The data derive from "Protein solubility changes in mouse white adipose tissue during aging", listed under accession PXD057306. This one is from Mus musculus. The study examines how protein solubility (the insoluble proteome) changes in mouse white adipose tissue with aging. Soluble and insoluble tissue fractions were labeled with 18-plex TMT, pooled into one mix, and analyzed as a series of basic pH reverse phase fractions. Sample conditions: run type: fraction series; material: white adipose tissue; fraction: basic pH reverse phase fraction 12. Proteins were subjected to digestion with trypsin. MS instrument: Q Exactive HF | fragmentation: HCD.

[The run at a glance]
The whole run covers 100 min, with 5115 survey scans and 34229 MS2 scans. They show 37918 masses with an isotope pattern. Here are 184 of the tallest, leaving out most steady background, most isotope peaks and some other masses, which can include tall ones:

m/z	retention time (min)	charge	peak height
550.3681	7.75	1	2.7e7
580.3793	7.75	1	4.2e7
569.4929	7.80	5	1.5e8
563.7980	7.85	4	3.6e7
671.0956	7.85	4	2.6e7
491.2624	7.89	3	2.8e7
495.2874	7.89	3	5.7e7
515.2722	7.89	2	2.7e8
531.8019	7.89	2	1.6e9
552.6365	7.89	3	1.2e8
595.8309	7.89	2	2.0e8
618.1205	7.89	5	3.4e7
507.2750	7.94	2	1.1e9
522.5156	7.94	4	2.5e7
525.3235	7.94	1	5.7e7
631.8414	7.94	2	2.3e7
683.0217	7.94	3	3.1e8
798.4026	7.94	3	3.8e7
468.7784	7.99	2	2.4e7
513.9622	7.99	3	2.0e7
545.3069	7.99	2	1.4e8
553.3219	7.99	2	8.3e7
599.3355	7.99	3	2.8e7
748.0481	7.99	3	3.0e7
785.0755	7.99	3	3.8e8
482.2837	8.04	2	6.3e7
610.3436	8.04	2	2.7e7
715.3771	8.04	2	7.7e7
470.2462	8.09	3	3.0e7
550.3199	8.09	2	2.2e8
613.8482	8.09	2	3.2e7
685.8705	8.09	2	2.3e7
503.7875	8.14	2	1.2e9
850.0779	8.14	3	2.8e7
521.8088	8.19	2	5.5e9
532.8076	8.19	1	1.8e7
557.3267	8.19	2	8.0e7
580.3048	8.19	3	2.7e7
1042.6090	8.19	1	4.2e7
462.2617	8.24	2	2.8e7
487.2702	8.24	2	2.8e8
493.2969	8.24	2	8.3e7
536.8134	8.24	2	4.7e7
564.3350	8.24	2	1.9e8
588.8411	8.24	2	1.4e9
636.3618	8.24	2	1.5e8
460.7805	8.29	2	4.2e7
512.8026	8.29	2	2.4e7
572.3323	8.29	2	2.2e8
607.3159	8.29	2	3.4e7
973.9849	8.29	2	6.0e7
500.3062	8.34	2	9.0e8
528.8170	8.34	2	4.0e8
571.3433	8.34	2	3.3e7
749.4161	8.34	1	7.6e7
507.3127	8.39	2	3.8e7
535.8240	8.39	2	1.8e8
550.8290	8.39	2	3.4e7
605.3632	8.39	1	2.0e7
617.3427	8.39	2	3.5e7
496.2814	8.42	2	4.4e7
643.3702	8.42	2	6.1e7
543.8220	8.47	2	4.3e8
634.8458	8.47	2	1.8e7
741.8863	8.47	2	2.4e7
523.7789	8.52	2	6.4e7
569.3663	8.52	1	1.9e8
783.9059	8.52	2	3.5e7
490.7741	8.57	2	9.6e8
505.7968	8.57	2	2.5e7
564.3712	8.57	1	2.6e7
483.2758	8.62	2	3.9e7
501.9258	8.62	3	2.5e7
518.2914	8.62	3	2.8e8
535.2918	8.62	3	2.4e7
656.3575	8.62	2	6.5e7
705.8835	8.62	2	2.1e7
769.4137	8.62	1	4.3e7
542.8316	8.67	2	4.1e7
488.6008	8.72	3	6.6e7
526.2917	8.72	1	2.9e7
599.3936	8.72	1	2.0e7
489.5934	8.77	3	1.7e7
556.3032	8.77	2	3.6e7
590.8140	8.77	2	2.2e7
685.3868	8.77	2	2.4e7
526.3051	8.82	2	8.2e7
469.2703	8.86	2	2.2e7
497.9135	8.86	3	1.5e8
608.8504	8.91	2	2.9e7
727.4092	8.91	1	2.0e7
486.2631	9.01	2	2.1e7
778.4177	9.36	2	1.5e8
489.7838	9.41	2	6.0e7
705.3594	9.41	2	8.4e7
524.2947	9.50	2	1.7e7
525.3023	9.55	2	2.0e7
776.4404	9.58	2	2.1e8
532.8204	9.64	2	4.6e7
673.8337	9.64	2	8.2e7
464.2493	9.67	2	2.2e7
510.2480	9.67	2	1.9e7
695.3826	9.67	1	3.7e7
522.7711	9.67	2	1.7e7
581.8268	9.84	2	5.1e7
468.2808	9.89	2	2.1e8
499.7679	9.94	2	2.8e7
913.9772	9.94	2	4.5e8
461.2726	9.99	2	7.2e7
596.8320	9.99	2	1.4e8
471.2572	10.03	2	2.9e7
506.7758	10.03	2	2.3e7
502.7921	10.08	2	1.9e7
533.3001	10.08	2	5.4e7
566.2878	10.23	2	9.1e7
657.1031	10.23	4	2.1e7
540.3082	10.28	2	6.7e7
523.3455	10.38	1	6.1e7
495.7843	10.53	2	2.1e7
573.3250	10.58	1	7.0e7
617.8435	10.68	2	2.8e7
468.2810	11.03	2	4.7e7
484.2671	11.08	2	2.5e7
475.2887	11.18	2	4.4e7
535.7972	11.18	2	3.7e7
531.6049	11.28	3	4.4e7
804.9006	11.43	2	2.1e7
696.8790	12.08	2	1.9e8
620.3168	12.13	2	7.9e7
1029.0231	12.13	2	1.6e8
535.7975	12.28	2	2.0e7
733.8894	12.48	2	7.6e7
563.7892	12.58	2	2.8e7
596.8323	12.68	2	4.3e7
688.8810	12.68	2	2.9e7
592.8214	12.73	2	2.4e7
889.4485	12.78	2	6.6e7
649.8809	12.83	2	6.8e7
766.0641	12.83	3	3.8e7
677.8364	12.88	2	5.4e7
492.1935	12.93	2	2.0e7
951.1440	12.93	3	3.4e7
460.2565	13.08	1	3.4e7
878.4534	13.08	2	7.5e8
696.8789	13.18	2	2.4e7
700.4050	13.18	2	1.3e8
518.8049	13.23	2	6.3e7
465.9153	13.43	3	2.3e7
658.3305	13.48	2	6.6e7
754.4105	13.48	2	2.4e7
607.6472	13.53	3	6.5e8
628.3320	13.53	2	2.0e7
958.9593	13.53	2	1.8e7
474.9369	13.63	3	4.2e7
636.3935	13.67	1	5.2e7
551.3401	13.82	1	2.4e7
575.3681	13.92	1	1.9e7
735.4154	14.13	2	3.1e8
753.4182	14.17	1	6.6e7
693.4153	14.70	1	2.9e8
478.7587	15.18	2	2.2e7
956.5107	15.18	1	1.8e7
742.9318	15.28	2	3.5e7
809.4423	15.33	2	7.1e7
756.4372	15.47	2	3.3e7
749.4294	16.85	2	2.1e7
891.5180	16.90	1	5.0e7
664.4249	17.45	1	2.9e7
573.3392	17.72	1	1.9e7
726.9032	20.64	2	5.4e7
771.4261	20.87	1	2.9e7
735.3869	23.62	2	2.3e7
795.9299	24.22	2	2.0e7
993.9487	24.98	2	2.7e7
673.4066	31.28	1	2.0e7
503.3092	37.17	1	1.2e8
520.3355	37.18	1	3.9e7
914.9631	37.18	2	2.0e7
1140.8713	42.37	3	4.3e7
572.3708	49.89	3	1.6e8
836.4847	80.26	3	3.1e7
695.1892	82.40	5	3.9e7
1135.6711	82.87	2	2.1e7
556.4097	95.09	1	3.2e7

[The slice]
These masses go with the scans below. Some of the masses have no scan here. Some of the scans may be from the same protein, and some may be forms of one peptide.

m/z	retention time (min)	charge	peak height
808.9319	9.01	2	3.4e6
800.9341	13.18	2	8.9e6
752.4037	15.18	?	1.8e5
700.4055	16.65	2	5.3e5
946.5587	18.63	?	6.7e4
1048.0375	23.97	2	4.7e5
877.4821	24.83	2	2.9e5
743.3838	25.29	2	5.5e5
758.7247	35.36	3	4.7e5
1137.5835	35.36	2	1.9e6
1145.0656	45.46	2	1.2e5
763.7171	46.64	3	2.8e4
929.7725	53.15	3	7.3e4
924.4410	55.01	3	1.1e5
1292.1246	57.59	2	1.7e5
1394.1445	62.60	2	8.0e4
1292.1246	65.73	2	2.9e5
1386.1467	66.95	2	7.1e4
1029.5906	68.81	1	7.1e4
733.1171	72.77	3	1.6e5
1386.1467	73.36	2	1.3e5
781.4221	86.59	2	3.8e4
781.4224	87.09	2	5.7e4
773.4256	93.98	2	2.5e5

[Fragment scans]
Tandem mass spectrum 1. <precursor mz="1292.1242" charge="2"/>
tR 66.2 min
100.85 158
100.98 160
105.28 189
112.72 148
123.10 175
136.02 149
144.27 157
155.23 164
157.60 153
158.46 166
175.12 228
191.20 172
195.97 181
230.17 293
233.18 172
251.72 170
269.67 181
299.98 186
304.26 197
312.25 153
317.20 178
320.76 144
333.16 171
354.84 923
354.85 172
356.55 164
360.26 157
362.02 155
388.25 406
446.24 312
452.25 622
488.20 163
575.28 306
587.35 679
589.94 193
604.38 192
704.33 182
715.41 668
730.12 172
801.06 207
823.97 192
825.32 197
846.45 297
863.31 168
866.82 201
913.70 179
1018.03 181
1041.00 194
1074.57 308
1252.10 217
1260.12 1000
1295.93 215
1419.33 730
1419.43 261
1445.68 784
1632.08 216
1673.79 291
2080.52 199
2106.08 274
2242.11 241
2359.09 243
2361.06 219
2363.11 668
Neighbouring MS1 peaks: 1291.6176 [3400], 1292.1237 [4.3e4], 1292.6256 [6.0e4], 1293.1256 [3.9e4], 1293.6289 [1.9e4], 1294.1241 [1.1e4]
Call: (tmtpro)-M(ox)AQQMLDLEEQLEEEEAAR
Probability correct: 0.90
Marked peaks: y1 (175.12) | y3 (317.20) | y4 (446.24) | b1 (452.25) | y5 (575.28) | b3-CH4SO (587.35) | y6 (704.33) | b4-CH4SO (715.41) | b5-CH4SO (846.45) | b7-CH4SO (1074.57) | prec-CH4SO²⁺ (1260.12) | y12 (1445.68) | y14 (1673.79)

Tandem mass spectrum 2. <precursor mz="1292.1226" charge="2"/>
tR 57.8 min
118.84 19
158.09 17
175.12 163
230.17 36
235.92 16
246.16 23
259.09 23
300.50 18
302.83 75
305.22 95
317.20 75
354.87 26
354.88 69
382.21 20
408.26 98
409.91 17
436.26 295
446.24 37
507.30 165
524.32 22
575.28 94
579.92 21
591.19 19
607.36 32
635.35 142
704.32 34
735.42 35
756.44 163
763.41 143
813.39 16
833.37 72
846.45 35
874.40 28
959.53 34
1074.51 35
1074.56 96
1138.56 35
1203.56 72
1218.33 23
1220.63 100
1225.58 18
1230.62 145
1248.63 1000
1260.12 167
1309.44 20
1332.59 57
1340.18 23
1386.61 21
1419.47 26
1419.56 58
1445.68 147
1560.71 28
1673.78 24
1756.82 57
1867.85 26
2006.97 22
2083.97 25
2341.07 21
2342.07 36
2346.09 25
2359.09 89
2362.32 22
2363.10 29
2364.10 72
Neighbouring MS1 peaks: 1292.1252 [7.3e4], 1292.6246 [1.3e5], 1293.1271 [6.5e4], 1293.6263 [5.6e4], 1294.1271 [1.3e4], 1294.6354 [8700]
The same precursor as scan 1, but 8 min earlier. A modification may sit on another residue here, which would move the fragments between the two sites. The peaks in common include that scan's y1, y3, y4, y5, y6, y12 and y14.
Call: (tmtpro)-MAQQM(ox)LDLEEQLEEEEAAR
Probability correct: 0.99
Marked peaks: y1-NH3 (158.09) | y1 (175.12) | y2 (246.16) | whole tag (305.22) | y3 (317.20) | a1 (408.26) | b1 (436.26) | y4 (446.24) | b2 (507.30) | y5 (575.28) | a3 (607.36) | b3 (635.35) | y6 (704.32) | a4 (735.42) | b4 (763.41) | y7 (833.37) | b5-CH4SO (846.45) | b6-CH4SO (959.53) | y9 (1074.51) | b7-CH4SO (1074.56) | b7 (1138.56) | y10 (1203.56) | prec-CH4SO²⁺ (1260.12) | y11 (1332.59) | y12 (1445.68) | y13 (1560.71) | y14 (1673.78) | y15-CH4SO (1756.82)

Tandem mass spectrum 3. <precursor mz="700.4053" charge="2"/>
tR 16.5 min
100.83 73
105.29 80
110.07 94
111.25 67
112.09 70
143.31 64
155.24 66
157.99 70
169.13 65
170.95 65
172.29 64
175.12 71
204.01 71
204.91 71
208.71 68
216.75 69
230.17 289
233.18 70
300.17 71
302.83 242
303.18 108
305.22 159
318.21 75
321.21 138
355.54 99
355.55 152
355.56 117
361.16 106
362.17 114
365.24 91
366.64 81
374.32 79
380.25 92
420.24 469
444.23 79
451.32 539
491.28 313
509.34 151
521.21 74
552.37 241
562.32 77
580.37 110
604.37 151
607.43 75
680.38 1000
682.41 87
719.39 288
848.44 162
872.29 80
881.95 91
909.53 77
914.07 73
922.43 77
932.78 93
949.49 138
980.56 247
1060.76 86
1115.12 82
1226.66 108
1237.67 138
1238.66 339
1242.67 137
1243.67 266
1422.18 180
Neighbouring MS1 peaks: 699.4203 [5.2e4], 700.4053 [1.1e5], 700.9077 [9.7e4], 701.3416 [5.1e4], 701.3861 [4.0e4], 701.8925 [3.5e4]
Call: (tmtpro)-DAIDETK(tmtpro)
Probability correct: 0.98
Marked peaks: whole tag (305.22) | b1 (420.24) | y1 (451.32) | b2 (491.28) | y2 (552.37) | b3 (604.37) | b4 (719.39) | b5 (848.44) | y5 (909.53) | b6 (949.49) | y6 (980.56)

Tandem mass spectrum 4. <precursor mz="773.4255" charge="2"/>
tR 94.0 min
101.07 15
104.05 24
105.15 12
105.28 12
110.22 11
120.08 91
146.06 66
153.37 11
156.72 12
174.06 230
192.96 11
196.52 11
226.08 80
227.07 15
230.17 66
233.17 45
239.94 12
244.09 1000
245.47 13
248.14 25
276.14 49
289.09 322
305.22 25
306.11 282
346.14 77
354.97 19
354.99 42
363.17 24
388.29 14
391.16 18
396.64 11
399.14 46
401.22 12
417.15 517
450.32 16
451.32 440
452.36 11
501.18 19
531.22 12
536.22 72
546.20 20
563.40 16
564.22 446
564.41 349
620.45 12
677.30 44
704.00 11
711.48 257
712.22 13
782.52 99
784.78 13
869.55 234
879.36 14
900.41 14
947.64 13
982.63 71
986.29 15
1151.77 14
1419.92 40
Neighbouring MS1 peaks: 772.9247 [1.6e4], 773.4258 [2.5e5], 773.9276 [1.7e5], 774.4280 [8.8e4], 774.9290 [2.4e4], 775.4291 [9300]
Call: (ac)-MDQFISAFLK(tmtpro)
Probability correct: 0.99
Marked peaks: immonium Q (101.07) | immonium M (104.05) | immonium F (120.08) | a1 (146.06) | b1 (174.06) | internal DQ (244.09) | internal QF-CO (248.14) | internal QF (276.14) | b2 (289.09) | whole tag (305.22) | internal DQF (391.16) | b3-H2O (399.14) | b3 (417.15) | y1 (451.32) | a4 (536.22) | b4-H2O (546.20) | b4 (564.22) | y2 (564.41) | b5 (677.30) | y3 (711.48) | y4 (782.52) | y5 (869.55) | y6 (982.63)

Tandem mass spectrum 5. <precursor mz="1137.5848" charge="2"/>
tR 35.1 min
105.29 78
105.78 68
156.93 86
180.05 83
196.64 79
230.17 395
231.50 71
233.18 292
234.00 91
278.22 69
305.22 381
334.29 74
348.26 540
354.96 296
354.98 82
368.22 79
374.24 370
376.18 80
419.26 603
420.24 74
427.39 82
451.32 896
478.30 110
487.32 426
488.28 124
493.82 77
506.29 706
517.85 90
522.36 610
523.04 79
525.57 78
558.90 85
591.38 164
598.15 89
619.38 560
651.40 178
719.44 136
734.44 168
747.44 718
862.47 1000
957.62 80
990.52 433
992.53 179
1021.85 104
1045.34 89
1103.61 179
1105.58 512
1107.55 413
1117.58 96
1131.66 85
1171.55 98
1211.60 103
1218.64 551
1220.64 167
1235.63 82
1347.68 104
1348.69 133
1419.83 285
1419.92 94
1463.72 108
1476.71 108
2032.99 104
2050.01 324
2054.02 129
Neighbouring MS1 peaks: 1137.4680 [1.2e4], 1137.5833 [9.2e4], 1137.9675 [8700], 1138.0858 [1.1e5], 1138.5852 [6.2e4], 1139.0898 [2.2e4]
Call: (tmtpro)-NSLQDQLDEEM(ox)EAK(tmtpro)
Probability correct: 0.99
Marked peaks: whole tag (305.22) | b1 (419.26) | y1 (451.32) | a2 (478.30) | b2-H2O (488.28) | b2 (506.29) | y2 (522.36) | a3 (591.38) | b3 (619.38) | y3 (651.40) | a4 (719.44) | y4-CH4SO (734.44) | b4 (747.44) | b5 (862.47) | b6 (990.52) | y6-CH4SO (992.53) | b7 (1103.61) | prec-CH4SO²⁺ (1105.58) | y7-CH4SO (1107.55) | y7 (1171.55) | b8 (1218.64) | y8-CH4SO (1220.64) | b9 (1347.68) | y9-CH4SO (1348.69) | y10-CH4SO (1463.72) | b10 (1476.71)

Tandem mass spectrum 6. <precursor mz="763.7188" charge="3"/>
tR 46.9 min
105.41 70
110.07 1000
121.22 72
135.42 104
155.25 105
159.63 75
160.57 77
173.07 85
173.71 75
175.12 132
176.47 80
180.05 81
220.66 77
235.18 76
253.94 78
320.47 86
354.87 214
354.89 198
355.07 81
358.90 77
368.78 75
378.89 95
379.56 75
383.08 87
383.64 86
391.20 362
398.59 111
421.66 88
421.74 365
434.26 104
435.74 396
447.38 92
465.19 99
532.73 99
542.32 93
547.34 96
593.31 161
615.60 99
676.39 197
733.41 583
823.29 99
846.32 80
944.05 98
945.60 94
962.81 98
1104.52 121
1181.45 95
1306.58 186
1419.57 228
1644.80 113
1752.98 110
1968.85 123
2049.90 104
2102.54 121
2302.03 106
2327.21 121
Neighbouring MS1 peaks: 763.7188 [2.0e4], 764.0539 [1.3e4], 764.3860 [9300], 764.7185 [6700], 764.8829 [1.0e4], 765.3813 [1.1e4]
Call: (tmtpro)-ELEGHISDLQEDLDSER
Probability correct: 0.99
Marked peaks: immonium H (110.07) | y1 (175.12) | y3 (391.20) | b1 (434.26) | b5²⁺ (435.74) | b2 (547.34) | b8²⁺ (593.31) | b3 (676.39) | b4 (733.41) | y9 (1104.52) | y11 (1306.58)

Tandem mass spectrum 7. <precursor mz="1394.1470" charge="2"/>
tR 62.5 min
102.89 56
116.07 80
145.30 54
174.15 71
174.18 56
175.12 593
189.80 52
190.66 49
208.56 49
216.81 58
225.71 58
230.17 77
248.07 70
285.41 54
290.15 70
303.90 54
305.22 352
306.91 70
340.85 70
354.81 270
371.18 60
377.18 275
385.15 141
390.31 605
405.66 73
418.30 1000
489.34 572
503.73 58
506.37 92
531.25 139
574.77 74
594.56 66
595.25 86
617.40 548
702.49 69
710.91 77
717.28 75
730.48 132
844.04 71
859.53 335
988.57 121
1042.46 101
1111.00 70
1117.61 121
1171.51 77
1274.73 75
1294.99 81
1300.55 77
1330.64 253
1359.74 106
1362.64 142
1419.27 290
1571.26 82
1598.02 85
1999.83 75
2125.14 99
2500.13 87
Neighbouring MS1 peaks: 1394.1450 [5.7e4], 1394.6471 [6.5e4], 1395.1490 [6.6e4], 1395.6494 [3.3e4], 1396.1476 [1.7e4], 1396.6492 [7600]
Call: (tmtpro)-IAQLEEELEEEQGNM(ox)EAM(ox)SDR
Probability correct: 0.99
Marked peaks: y1 (175.12) | y2 (290.15) | whole tag (305.22) | y3 (377.18) | a1 (390.31) | b1 (418.30) | b2 (489.34) | y5-CH4SO (531.25) | y5 (595.25) | b3 (617.40) | a4 (702.49) | b4 (730.48) | b5 (859.53) | b6 (988.57) | b7 (1117.61) | b9 (1359.74)

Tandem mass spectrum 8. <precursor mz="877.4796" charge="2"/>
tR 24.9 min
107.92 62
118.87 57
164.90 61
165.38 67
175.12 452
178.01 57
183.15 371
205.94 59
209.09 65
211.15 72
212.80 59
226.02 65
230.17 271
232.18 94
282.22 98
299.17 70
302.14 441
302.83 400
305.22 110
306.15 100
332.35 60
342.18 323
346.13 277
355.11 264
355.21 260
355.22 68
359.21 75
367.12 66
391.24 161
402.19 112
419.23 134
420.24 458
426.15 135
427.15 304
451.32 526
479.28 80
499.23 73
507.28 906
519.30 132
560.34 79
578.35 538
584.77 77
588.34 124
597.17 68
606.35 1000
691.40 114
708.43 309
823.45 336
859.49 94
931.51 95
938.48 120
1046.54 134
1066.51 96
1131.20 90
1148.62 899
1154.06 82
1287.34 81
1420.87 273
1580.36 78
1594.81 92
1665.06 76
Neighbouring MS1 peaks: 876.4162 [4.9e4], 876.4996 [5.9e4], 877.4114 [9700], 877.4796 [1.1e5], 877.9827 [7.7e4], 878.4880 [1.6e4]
Call: (tmtpro)-DSVPLDDQEK(tmtpro)
Probability correct: 0.99
Marked peaks: internal PL-CO (183.15) | internal PL (211.15) | whole tag (305.22) | b1 (420.24) | y1 (451.32) | a2 (479.28) | b2 (507.28) | a3 (578.35) | b3-H2O (588.34) | b3 (606.35) | y3-NH3 (691.40) | y3 (708.43) | y4 (823.45) | b6 (931.51) | y5 (938.48) | b7 (1046.54) | y7 (1148.62)

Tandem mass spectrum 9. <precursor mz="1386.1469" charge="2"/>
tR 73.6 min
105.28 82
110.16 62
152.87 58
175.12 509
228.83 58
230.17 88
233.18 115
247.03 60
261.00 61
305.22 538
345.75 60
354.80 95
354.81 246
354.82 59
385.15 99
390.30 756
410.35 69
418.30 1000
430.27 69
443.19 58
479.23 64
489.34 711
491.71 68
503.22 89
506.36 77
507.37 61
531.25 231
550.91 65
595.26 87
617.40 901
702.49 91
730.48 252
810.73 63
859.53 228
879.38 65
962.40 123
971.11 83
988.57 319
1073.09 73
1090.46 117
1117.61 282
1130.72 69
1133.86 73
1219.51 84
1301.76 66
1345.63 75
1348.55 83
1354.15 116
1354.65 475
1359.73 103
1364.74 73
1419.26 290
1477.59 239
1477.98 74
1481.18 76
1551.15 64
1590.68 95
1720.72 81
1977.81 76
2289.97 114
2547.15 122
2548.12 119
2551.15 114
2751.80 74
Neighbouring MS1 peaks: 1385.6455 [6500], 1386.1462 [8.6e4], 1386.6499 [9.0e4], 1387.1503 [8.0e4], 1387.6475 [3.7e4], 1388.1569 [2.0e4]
Relative to scan 7, the neutral mass is about 16.00 Da lighter. Shared peaks include scan 7's b3, b4, b5, b6, b7, b9, y1 and y5.
Call: (tmtpro)-IAQLEEELEEEQGNMEAM(ox)SDR
Probability correct: 0.95
Marked peaks: y1 (175.12) | whole tag (305.22) | a1 (390.30) | b1 (418.30) | b2 (489.34) | y5-CH4SO (531.25) | y5 (595.26) | b3 (617.40) | a4 (702.49) | b4 (730.48) | b5 (859.53) | y9-CH4SO (962.40) | b6 (988.57) | y10-CH4SO (1090.46) | b7 (1117.61) | y11-CH4SO (1219.51) | y12-CH4SO (1348.55) | prec-CH4SO²⁺ (1354.15) | b9 (1359.73) | y13-CH4SO (1477.59) | y14-CH4SO (1590.68) | y17-CH4SO (1977.81)

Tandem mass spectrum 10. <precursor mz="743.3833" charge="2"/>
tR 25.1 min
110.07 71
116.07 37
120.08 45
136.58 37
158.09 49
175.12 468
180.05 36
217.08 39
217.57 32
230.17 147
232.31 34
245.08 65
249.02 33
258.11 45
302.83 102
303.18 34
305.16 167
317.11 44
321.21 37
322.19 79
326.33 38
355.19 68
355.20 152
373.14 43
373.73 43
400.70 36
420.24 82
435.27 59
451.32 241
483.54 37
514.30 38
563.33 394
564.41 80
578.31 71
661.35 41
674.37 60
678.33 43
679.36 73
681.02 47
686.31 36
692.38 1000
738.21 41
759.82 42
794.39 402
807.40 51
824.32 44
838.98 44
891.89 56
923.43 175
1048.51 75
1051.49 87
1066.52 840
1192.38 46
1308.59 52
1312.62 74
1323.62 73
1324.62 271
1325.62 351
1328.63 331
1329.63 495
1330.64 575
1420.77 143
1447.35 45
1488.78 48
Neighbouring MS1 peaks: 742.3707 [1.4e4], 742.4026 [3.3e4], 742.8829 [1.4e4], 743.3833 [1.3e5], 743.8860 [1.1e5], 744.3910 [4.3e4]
Call: (tmtpro)-DSATDEQLFR
Probability correct: 0.99
Marked peaks: immonium F (120.08) | y1-NH3 (158.09) | y1 (175.12) | internal TD (217.08) | internal DE (245.08) | internal EQ (258.11) | y2-NH3 (305.16) | y2 (322.19) | internal DEQ (373.14) | b1 (420.24) | y3 (435.27) | y4 (563.33) | b3 (578.31) | b4-H2O (661.35) | y5-H2O (674.37) | b4 (679.36) | y5 (692.38) | b5 (794.39) | y6 (807.40) | b6 (923.43) | y9-H2O (1048.51) | b7 (1051.49) | y9 (1066.52)

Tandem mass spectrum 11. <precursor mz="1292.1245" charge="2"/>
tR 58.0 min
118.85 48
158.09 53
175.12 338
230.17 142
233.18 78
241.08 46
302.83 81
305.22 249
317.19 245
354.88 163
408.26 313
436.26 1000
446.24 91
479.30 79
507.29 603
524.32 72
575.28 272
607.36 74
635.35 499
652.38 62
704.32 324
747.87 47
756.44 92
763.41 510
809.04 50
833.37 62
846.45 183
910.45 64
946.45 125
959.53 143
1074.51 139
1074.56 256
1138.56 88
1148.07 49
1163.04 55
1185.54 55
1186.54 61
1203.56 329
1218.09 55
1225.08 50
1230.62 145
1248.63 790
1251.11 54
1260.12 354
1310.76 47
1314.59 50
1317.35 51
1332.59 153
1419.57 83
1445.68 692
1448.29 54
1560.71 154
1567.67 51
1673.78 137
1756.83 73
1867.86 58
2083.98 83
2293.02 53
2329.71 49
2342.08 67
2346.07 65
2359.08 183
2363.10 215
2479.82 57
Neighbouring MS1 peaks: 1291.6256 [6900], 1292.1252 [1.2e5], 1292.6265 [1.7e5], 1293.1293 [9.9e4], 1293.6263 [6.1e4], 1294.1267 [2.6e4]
Same precursor as scan 1, but 8 min earlier. A modification may sit on another residue here, which would move the fragments between the two sites. Shared peaks include scan 1's y1, y3, y4, y5, y6, y12 and y14.
Call: (tmtpro)-MAQQM(ox)LDLEEQLEEEEAAR
Probability correct: 0.99
Marked peaks: y1-NH3 (158.09) | y1 (175.12) | whole tag (305.22) | y3 (317.19) | a1 (408.26) | b1 (436.26) | y4 (446.24) | a2 (479.30) | b2 (507.29) | y5 (575.28) | a3 (607.36) | b3 (635.35) | y6 (704.32) | b4 (763.41) | y7 (833.37) | b5-CH4SO (846.45) | b5 (910.45) | y8 (946.45) | b6-CH4SO (959.53) | y9 (1074.51) | b7-CH4SO (1074.56) | b7 (1138.56) | y10-H2O (1185.54) | y10-NH3 (1186.54) | y10 (1203.56) | prec-CH4SO²⁺ (1260.12) | y11-H2O (1314.59) | y11 (1332.59) | y12 (1445.68) | y13 (1560.71) | y14 (1673.78) | y15-CH4SO (1756.83) | y18-CH4SO (2083.98)

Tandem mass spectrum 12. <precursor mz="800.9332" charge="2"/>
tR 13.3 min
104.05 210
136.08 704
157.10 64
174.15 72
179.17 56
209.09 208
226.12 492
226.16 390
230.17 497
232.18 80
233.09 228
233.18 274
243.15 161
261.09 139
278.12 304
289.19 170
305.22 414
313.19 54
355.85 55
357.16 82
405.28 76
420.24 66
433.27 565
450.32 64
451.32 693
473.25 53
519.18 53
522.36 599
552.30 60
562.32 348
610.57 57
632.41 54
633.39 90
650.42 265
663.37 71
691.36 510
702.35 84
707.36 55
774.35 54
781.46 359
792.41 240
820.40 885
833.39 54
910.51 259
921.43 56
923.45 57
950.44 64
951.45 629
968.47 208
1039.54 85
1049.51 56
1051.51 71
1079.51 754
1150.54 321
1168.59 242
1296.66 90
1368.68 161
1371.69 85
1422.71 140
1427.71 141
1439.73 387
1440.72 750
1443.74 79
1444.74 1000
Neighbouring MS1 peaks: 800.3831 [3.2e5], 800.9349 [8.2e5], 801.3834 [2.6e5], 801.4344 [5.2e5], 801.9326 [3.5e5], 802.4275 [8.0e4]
Call: (tmtpro)-QEEEMQAK(tmtpro)
Probability correct: 0.99
Marked peaks: immonium M (104.05) | whole tag (305.22) | a1 (405.28) | b1 (433.27) | y1 (451.32) | internal EEEM (519.18) | y2 (522.36) | b2 (562.32) | y3-H2O (632.41) | y3-NH3 (633.39) | y3 (650.42) | a3 (663.37) | b3 (691.36) | y4 (781.46) | prec-NH3²⁺ (792.41) | b4 (820.40) | y5 (910.51) | a5 (923.45) | b5 (951.45) | y6 (1039.54) | a6 (1051.51) | b6 (1079.51) | b7 (1150.54) | y7 (1168.59)

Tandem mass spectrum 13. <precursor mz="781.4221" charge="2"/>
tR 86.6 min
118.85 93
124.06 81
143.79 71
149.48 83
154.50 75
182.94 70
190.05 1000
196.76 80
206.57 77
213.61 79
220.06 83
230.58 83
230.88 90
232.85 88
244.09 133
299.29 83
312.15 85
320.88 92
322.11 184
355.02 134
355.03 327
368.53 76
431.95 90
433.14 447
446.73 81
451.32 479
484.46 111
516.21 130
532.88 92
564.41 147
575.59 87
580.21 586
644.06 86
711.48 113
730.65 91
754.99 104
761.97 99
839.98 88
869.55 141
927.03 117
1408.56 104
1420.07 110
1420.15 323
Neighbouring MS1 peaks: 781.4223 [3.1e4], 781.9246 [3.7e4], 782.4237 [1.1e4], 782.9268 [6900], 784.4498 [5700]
Relative to scan 4, this peptide measures about 15.99 Da heavier. Shared peaks include scan 4's y1, y2, y3 and y5. Shifted by that mass: scan 4's b1 to 190.05, b3 to 433.14, b4 to 580.21.
Call: (ac)-M(ox)DQFISAFLK(tmtpro)
Probability correct: 0.99
Marked peaks: b1 (190.05) | internal DQ (244.09) | b3 (433.14) | y1 (451.32) | b4-CH4SO (516.21) | y2 (564.41) | b4 (580.21) | y3 (711.48) | y5 (869.55)

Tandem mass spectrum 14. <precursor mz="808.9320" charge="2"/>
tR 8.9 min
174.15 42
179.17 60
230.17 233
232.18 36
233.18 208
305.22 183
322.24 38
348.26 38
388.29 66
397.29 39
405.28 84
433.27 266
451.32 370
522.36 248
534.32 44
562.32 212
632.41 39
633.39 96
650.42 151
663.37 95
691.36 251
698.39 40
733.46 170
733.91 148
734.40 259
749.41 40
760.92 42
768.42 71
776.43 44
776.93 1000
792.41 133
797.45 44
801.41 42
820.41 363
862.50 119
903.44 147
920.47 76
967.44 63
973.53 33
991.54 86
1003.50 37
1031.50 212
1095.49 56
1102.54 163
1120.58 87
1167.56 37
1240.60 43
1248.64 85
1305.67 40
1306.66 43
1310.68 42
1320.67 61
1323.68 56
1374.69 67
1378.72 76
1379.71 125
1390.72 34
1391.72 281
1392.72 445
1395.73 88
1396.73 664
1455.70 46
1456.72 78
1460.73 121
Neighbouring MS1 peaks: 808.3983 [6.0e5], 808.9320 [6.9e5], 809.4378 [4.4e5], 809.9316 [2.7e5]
Relative to scan 12, the neutral mass is about 16.00 Da heavier. Shared peaks include that scan's b1, b2, b3, b4, y1, y2 and y3. Moved by the same mass: that scan's b5 to 967.44, b6 to 1095.49, y4 to 797.45.
Call: (tmtpro)-QEEEM(ox)QAK(tmtpro)
Probability correct: 0.99
Marked peaks: whole tag (305.22) | a1 (405.28) | b1 (433.27) | y1 (451.32) | y2 (522.36) | a2 (534.32) | b2 (562.32) | y3-H2O (632.41) | y3-NH3 (633.39) | y3 (650.42) | a3 (663.37) | b3 (691.36) | y4-CH4SO (733.46) | prec-CH4SO²⁺ (776.93) | a4 (792.41) | y4 (797.45) | b4 (820.41) | y5-CH4SO (862.50) | b5-CH4SO (903.44) | b5 (967.44) | y6-CH4SO (991.54) | b6-CH4SO (1031.50) | b6 (1095.49) | b7-CH4SO (1102.54) | y7-NH3 (1167.56)

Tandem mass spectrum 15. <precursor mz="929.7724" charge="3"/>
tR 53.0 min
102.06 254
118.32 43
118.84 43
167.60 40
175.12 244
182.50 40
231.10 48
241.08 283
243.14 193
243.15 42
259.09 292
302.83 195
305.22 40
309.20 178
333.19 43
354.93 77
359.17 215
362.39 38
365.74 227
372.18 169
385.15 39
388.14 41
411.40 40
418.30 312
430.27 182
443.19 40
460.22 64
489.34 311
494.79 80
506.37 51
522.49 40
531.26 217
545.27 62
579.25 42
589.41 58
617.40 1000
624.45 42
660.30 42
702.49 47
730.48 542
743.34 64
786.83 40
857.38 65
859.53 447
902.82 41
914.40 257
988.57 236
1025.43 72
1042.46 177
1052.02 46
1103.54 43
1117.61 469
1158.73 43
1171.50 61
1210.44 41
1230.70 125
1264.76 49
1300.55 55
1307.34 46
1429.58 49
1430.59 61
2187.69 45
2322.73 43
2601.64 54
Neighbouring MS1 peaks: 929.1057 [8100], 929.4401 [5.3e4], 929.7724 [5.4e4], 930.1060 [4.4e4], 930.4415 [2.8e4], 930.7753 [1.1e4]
Same neutral mass as scan 7, at another charge, but 9 min earlier. The peaks in common include scan 7's b1, b2, b3, b4, b5, b6, b7 and y1.
Call: (tmtpro)-IAQLEEELEEEQGNM(ox)EAM(ox)SDR
Probability correct: 0.90
Marked peaks: immonium E (102.06) | y1 (175.12) | internal EE-CO (231.10) | internal EE-H2O (241.08) | internal LE (243.14) | internal EE (259.09) | whole tag (305.22) | y3-H2O (359.17) | internal LEE (372.18) | internal EEE (388.14) | b1 (418.30) | y4-CH4SO (460.22) | b2 (489.34) | y5-CH4SO (531.26) | a3 (589.41) | b3 (617.40) | y6-CH4SO (660.30) | a4 (702.49) | b4 (730.48) | b5 (859.53) | b6 (988.57) | b7 (1117.61) | b8 (1230.70)

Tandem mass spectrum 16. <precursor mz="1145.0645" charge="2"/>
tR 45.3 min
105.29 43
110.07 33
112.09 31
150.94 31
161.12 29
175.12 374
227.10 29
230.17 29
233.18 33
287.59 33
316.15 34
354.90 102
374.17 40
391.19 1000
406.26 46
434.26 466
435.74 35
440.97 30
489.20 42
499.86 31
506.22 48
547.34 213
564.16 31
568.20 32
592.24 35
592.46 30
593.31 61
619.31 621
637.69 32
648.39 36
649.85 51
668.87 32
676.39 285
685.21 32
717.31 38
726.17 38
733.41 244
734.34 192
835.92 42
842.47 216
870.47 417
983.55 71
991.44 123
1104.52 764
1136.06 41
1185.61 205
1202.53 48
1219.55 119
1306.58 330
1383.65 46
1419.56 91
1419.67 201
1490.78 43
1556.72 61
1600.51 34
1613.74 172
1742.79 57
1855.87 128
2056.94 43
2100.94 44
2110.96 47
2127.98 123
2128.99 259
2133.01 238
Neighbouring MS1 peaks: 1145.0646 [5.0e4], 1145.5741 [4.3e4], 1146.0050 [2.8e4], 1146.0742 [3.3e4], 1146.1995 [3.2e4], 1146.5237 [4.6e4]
The same neutral mass as scan 6, in a different charge state, but 2 min earlier. The peaks in common include that scan's b2, b3, b4, b8²⁺, y1, y3, y9 and y11.
Call: (tmtpro)-ELEGHISDLQEDLDSER
Probability correct: 0.90
Marked peaks: immonium H (110.07) | immonium R-NH3 (112.09) | y1 (175.12) | internal ISD (316.15) | y3-NH3 (374.17) | y3 (391.19) | a1 (406.26) | b1 (434.26) | y4-NH3 (489.20) | y4 (506.22) | b2 (547.34) | b8²⁺ (593.31) | y5 (619.31) | a3 (648.39) | b9²⁺ (649.85) | b3 (676.39) | y6-NH3 (717.31) | b4 (733.41) | y6 (734.34) | b12²⁺ (835.92) | a5 (842.47) | b5 (870.47) | b6 (983.55) | y8 (991.44) | y9 (1104.52) | prec-H2O²⁺ (1136.06) | b8 (1185.61) | y10-NH3 (1202.53) | y10 (1219.55) | y11 (1306.58) | y12 (1419.67) | y13 (1556.72) | y14 (1613.74) | y15 (1742.79) | y16 (1855.87)

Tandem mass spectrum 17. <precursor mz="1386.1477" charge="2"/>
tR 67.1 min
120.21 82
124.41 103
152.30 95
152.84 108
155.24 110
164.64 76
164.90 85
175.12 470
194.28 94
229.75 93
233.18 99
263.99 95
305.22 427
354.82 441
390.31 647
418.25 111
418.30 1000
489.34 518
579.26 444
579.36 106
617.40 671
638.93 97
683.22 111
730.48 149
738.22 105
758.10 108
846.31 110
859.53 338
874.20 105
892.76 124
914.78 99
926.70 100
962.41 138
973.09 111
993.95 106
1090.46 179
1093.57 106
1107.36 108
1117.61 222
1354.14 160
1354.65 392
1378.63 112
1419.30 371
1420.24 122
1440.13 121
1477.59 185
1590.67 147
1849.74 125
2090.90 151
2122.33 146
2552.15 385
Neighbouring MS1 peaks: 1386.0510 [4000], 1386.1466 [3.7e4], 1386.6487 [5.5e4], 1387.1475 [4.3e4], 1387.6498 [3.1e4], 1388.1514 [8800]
Same precursor as scan 9, but 6 min earlier. A modification may sit on another residue here, which would move the fragments between the two sites. The peaks in common include scan 9's b1, b2, b3, b4, b5, b7 and y1.
Call: (tmtpro)-IAQLEEELEEEQGNM(ox)EAMSDR
Probability correct: 0.85
Other possibilities: anything else (0.15)
Marked peaks: y1 (175.12) | whole tag (305.22) | a1 (390.31) | b1 (418.30) | b2 (489.34) | y5 (579.26) | b3 (617.40) | b4 (730.48) | b5 (859.53) | y9-CH4SO (962.41) | y10-CH4SO (1090.46) | b7 (1117.61) | prec-CH4SO²⁺ (1354.14) | prec-CH4SO²⁺ M+1 (1354.65) | y13-CH4SO (1477.59) | y14-CH4SO (1590.67) | y18-CH4SO (2090.90)

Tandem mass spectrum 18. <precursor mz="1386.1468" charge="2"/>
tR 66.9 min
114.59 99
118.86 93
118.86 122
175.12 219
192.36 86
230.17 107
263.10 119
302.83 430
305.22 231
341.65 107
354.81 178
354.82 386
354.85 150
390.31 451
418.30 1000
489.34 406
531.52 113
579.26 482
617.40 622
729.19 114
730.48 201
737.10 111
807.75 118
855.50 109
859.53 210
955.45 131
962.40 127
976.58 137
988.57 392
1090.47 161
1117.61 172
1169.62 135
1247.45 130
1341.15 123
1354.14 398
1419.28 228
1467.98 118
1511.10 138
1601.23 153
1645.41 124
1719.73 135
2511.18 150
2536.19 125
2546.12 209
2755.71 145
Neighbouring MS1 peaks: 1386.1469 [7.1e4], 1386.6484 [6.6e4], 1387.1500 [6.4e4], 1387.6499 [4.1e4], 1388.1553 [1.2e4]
Same precursor as scan 9, but 7 min earlier. A modification may sit on another residue here, which would move the fragments between the two sites. The peaks in common include that scan's b1, b2, b3, b4, b5, b6, b7 and y1.
Call: (tmtpro)-IAQLEEELEEEQGNM(ox)EAMSDR
Probability correct: 0.85
Other possibilities: (tmtpro)-IAQLEEELEEEQGNMEAM(ox)SDR (0.05)
Too few site-determining ions to place the modification firmly.
Marked peaks for the leading candidate: y1 (175.12) | whole tag (305.22) | a1 (390.31) | b1 (418.30) | b2 (489.34) | y5 (579.26) | b3 (617.40) | b4 (730.48) | b5 (859.53) | y9-CH4SO (962.40) | b6 (988.57) | y10-CH4SO (1090.47) | b7 (1117.61) | prec-CH4SO²⁺ (1354.14) | y15-CH4SO (1719.73)

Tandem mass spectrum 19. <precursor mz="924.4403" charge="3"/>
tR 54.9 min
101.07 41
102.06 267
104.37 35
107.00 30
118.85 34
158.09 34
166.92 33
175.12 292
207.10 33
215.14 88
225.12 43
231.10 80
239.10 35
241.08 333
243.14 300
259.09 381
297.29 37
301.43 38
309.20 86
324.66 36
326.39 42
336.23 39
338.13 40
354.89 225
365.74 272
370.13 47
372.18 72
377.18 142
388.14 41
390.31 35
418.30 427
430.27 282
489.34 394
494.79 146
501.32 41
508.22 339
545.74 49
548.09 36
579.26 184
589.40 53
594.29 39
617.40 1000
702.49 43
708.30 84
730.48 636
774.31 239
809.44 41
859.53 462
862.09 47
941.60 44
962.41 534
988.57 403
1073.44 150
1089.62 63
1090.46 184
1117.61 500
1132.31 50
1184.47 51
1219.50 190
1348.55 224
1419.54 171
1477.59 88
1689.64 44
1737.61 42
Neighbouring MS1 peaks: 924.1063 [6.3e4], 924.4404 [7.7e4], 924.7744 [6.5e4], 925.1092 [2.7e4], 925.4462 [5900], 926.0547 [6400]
The same neutral mass as scan 17, at another charge, but 12 min earlier. Shared peaks include scan 17's b1, b2, b3, b4, b5, b7, y1 and y5.
Call: (tmtpro)-IAQLEEELEEEQGNM(ox)EAMSDR
Probability correct: 0.90
Marked peaks: immonium Q (101.07) | immonium E (102.06) | y1-NH3 (158.09) | y1 (175.12) | internal LE-CO (215.14) | internal LE-H2O (225.12) | internal EE-CO (231.10) | internal EE-H2O (241.08) | internal LE (243.14) | internal EE (259.09) | internal EEE-H2O (370.13) | internal LEE (372.18) | y3 (377.18) | internal EEE (388.14) | a1 (390.31) | b1 (418.30) | b2 (489.34) | y4 (508.22) | y5 (579.26) | a3 (589.40) | b3 (617.40) | a4 (702.49) | y6 (708.30) | b4 (730.48) | b5 (859.53) | y9-CH4SO (962.41) | b6 (988.57) | a7 (1089.62) | y10-CH4SO (1090.46) | b7 (1117.61) | y11-CH4SO (1219.50) | y12-CH4SO (1348.55) | y13-CH4SO (1477.59)

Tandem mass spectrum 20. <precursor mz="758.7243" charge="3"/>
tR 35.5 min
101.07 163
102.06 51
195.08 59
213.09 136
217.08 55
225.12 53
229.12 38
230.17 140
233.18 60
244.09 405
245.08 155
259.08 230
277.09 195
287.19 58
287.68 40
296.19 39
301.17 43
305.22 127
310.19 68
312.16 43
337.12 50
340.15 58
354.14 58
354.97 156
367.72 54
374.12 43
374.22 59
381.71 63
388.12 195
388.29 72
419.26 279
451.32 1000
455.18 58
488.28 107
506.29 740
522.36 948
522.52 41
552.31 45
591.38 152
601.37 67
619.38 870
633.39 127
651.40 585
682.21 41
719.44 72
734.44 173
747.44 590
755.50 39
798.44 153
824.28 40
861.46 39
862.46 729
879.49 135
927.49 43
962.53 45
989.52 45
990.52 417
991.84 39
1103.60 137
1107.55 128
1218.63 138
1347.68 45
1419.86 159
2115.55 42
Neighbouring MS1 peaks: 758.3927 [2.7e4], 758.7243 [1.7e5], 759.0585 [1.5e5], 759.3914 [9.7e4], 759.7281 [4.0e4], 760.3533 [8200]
Same neutral mass as scan 5, at another charge and at about the same time. Shared peaks include that scan's b5, b6, b7, b8, b9, y1, y2 and y3.
Call: (tmtpro)-NSLQDQLDEEM(ox)EAK(tmtpro)
Probability correct: 0.99
Marked peaks: immonium Q (101.07) | immonium E (102.06) | internal DE-CO (217.08) | internal LD (229.12) | internal QD (244.09) | internal DE (245.08) | internal EM(ox)-H2O (259.08) | internal EM(ox) (277.09) | whole tag (305.22) | internal DEE (374.12) | b1 (419.26) | y1 (451.32) | b2-H2O (488.28) | b2 (506.29) | y2 (522.36) | a3 (591.38) | b3-H2O (601.37) | b3 (619.38) | y3-H2O (633.39) | y3 (651.40) | a4 (719.44) | y4-CH4SO (734.44) | b4 (747.44) | y4 (798.44) | b5 (862.46) | y5 (927.49) | a6 (962.53) | b6 (990.52) | b7 (1103.60) | y7-CH4SO (1107.55) | b8 (1218.63) | b9 (1347.68)

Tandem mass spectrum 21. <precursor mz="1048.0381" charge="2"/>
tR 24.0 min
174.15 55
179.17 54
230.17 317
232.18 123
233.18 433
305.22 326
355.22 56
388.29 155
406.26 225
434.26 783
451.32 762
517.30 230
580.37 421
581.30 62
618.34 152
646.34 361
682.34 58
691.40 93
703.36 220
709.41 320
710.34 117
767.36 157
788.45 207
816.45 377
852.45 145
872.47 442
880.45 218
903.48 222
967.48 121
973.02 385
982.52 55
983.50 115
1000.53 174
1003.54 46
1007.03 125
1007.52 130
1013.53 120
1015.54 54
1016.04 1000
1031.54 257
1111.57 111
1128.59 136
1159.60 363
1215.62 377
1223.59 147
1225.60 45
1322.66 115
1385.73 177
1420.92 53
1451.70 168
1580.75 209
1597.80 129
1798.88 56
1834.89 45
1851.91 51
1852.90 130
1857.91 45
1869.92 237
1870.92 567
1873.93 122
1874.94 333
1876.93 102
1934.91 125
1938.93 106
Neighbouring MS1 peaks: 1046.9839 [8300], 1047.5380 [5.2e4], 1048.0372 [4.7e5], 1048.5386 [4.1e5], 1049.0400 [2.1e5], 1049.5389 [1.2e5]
Call: (tmtpro)-EM(ox)EGLSQQYEEK(tmtpro)
Probability correct: 0.99
Marked peaks: whole tag (305.22) | a1 (406.26) | b1 (434.26) | y1 (451.32) | b2-CH4SO (517.30) | y2 (580.37) | b2 (581.30) | b3-CH4SO (646.34) | a3 (682.34) | y3-H2O (691.40) | b4-CH4SO (703.36) | y3 (709.41) | b3 (710.34) | b4 (767.36) | b5-CH4SO (816.45) | a5 (852.45) | y4 (872.47) | b5 (880.45) | b6-CH4SO (903.48) | b6 (967.48) | y5-H2O (982.52) | y5-NH3 (983.50) | y5 (1000.53) | prec-CH4SO²⁺ (1016.04) | b7-CH4SO (1031.54) | y6-NH3 (1111.57) | y6 (1128.59) | b8-CH4SO (1159.60) | y7 (1215.62) | b8 (1223.59) | b9-CH4SO (1322.66) | y9 (1385.73) | b10-CH4SO (1451.70) | b11-CH4SO (1580.75) | y11-CH4SO (1597.80)

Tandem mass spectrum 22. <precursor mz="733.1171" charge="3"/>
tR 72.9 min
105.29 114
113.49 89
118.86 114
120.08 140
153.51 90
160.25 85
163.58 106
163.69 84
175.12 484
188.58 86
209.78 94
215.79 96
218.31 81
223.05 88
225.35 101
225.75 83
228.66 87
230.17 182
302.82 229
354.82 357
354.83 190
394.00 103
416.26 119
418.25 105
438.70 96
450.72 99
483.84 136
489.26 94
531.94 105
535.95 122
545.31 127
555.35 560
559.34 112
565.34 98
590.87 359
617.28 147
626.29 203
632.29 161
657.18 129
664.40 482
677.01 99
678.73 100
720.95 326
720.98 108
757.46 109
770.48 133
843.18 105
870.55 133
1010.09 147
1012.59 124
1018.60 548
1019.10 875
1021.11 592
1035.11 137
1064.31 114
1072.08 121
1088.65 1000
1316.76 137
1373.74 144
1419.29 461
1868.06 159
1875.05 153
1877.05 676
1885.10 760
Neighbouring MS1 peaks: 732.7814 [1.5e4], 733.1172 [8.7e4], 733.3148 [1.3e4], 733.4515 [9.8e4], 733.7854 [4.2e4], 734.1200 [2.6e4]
Call: (tmtpro)-SGK(tmtpro)LDAFLVLEQLR
Probability correct: 0.99
Marked peaks: immonium F (120.08) | y1 (175.12) | y3 (416.26) | y4 (545.31) | b5²⁺ (555.35) | b6²⁺ (590.87) | b7²⁺ (664.40) | b8²⁺ (720.95) | y6 (757.46) | b9²⁺ (770.48) | y7 (870.55) | y9 (1088.65) | y11 (1316.76)

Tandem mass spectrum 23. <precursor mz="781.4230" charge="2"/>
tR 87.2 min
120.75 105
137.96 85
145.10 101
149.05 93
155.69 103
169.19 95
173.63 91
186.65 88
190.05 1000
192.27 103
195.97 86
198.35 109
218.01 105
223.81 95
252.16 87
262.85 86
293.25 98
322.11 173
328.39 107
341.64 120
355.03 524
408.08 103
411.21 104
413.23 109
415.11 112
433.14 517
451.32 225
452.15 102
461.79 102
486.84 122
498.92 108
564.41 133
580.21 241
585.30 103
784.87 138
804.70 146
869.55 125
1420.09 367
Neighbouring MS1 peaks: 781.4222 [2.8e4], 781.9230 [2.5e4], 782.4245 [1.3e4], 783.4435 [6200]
Same precursor as scan 13. Shared peaks include that scan's b1, b3, b4, y1, y2 and y5.
Call: (ac)-M(ox)DQFISAFLK(tmtpro)
Probability correct: 0.99
Marked peaks: b1 (190.05) | b3 (433.14) | y1 (451.32) | y2 (564.41) | b4 (580.21) | y5 (869.55)

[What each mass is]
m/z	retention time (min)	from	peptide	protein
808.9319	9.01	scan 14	(tmtpro)-QEEEM(ox)QAK(tmtpro)	Myh11
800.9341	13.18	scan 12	(tmtpro)-QEEEMQAK(tmtpro)	Myh11
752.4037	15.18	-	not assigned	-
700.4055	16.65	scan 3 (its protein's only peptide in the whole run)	(tmtpro)-DAIDETK(tmtpro)	Pla2g7 (rests on one peptide)
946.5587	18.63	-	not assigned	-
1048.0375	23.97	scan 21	(tmtpro)-EM(ox)EGLSQQYEEK(tmtpro)	Myh11
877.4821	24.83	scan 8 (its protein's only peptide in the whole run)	(tmtpro)-DSVPLDDQEK(tmtpro)	Pigs (rests on one peptide)
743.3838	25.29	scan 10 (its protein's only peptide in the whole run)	(tmtpro)-DSATDEQLFR	Rabggta (rests on one peptide)
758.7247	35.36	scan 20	(tmtpro)-NSLQDQLDEEM(ox)EAK(tmtpro)	Myh11
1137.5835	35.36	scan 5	(tmtpro)-NSLQDQLDEEM(ox)EAK(tmtpro)	Myh11
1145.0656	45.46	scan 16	(tmtpro)-ELEGHISDLQEDLDSER	Myh11
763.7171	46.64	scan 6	(tmtpro)-ELEGHISDLQEDLDSER	Myh11
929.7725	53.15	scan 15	(tmtpro)-IAQLEEELEEEQGNM(ox)EAM(ox)SDR	Myh11
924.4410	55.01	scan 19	(tmtpro)-IAQLEEELEEEQGNM(ox)EAMSDR	Myh11
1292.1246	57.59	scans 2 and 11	(tmtpro)-MAQQM(ox)LDLEEQLEEEEAAR	Myh11
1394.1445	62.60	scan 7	(tmtpro)-IAQLEEELEEEQGNM(ox)EAM(ox)SDR	Myh11
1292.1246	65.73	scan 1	(tmtpro)-M(ox)AQQMLDLEEQLEEEEAAR	Myh11
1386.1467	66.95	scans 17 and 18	(tmtpro)-IAQLEEELEEEQGNM(ox)EAMSDR	Myh11
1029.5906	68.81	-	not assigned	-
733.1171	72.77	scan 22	(tmtpro)-SGK(tmtpro)LDAFLVLEQLR	Myh11
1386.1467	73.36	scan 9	(tmtpro)-IAQLEEELEEEQGNMEAM(ox)SDR	Myh11
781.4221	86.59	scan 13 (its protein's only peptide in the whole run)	(ac)-M(ox)DQFISAFLK(tmtpro)	Ifi47 (rests on one peptide)
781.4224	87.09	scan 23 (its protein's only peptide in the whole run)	(ac)-M(ox)DQFISAFLK(tmtpro)	Ifi47 (rests on one peptide)
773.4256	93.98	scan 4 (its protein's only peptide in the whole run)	(ac)-MDQFISAFLK(tmtpro)	Ifi47 (rests on one peptide)

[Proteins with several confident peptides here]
- Scans 1, 2, 5, 6, 7, 9, 11, 12, 14, 15, 16, 17, 18, 19, 20, 21 and 22: 7 peptides of Myosin-11 (Myh11, O08638). These scans cover residues 687-700, 850-857, 948-966, 1115-1131, 1346-1359, 1400-1411 and 1738-1758 of its 1972 residues.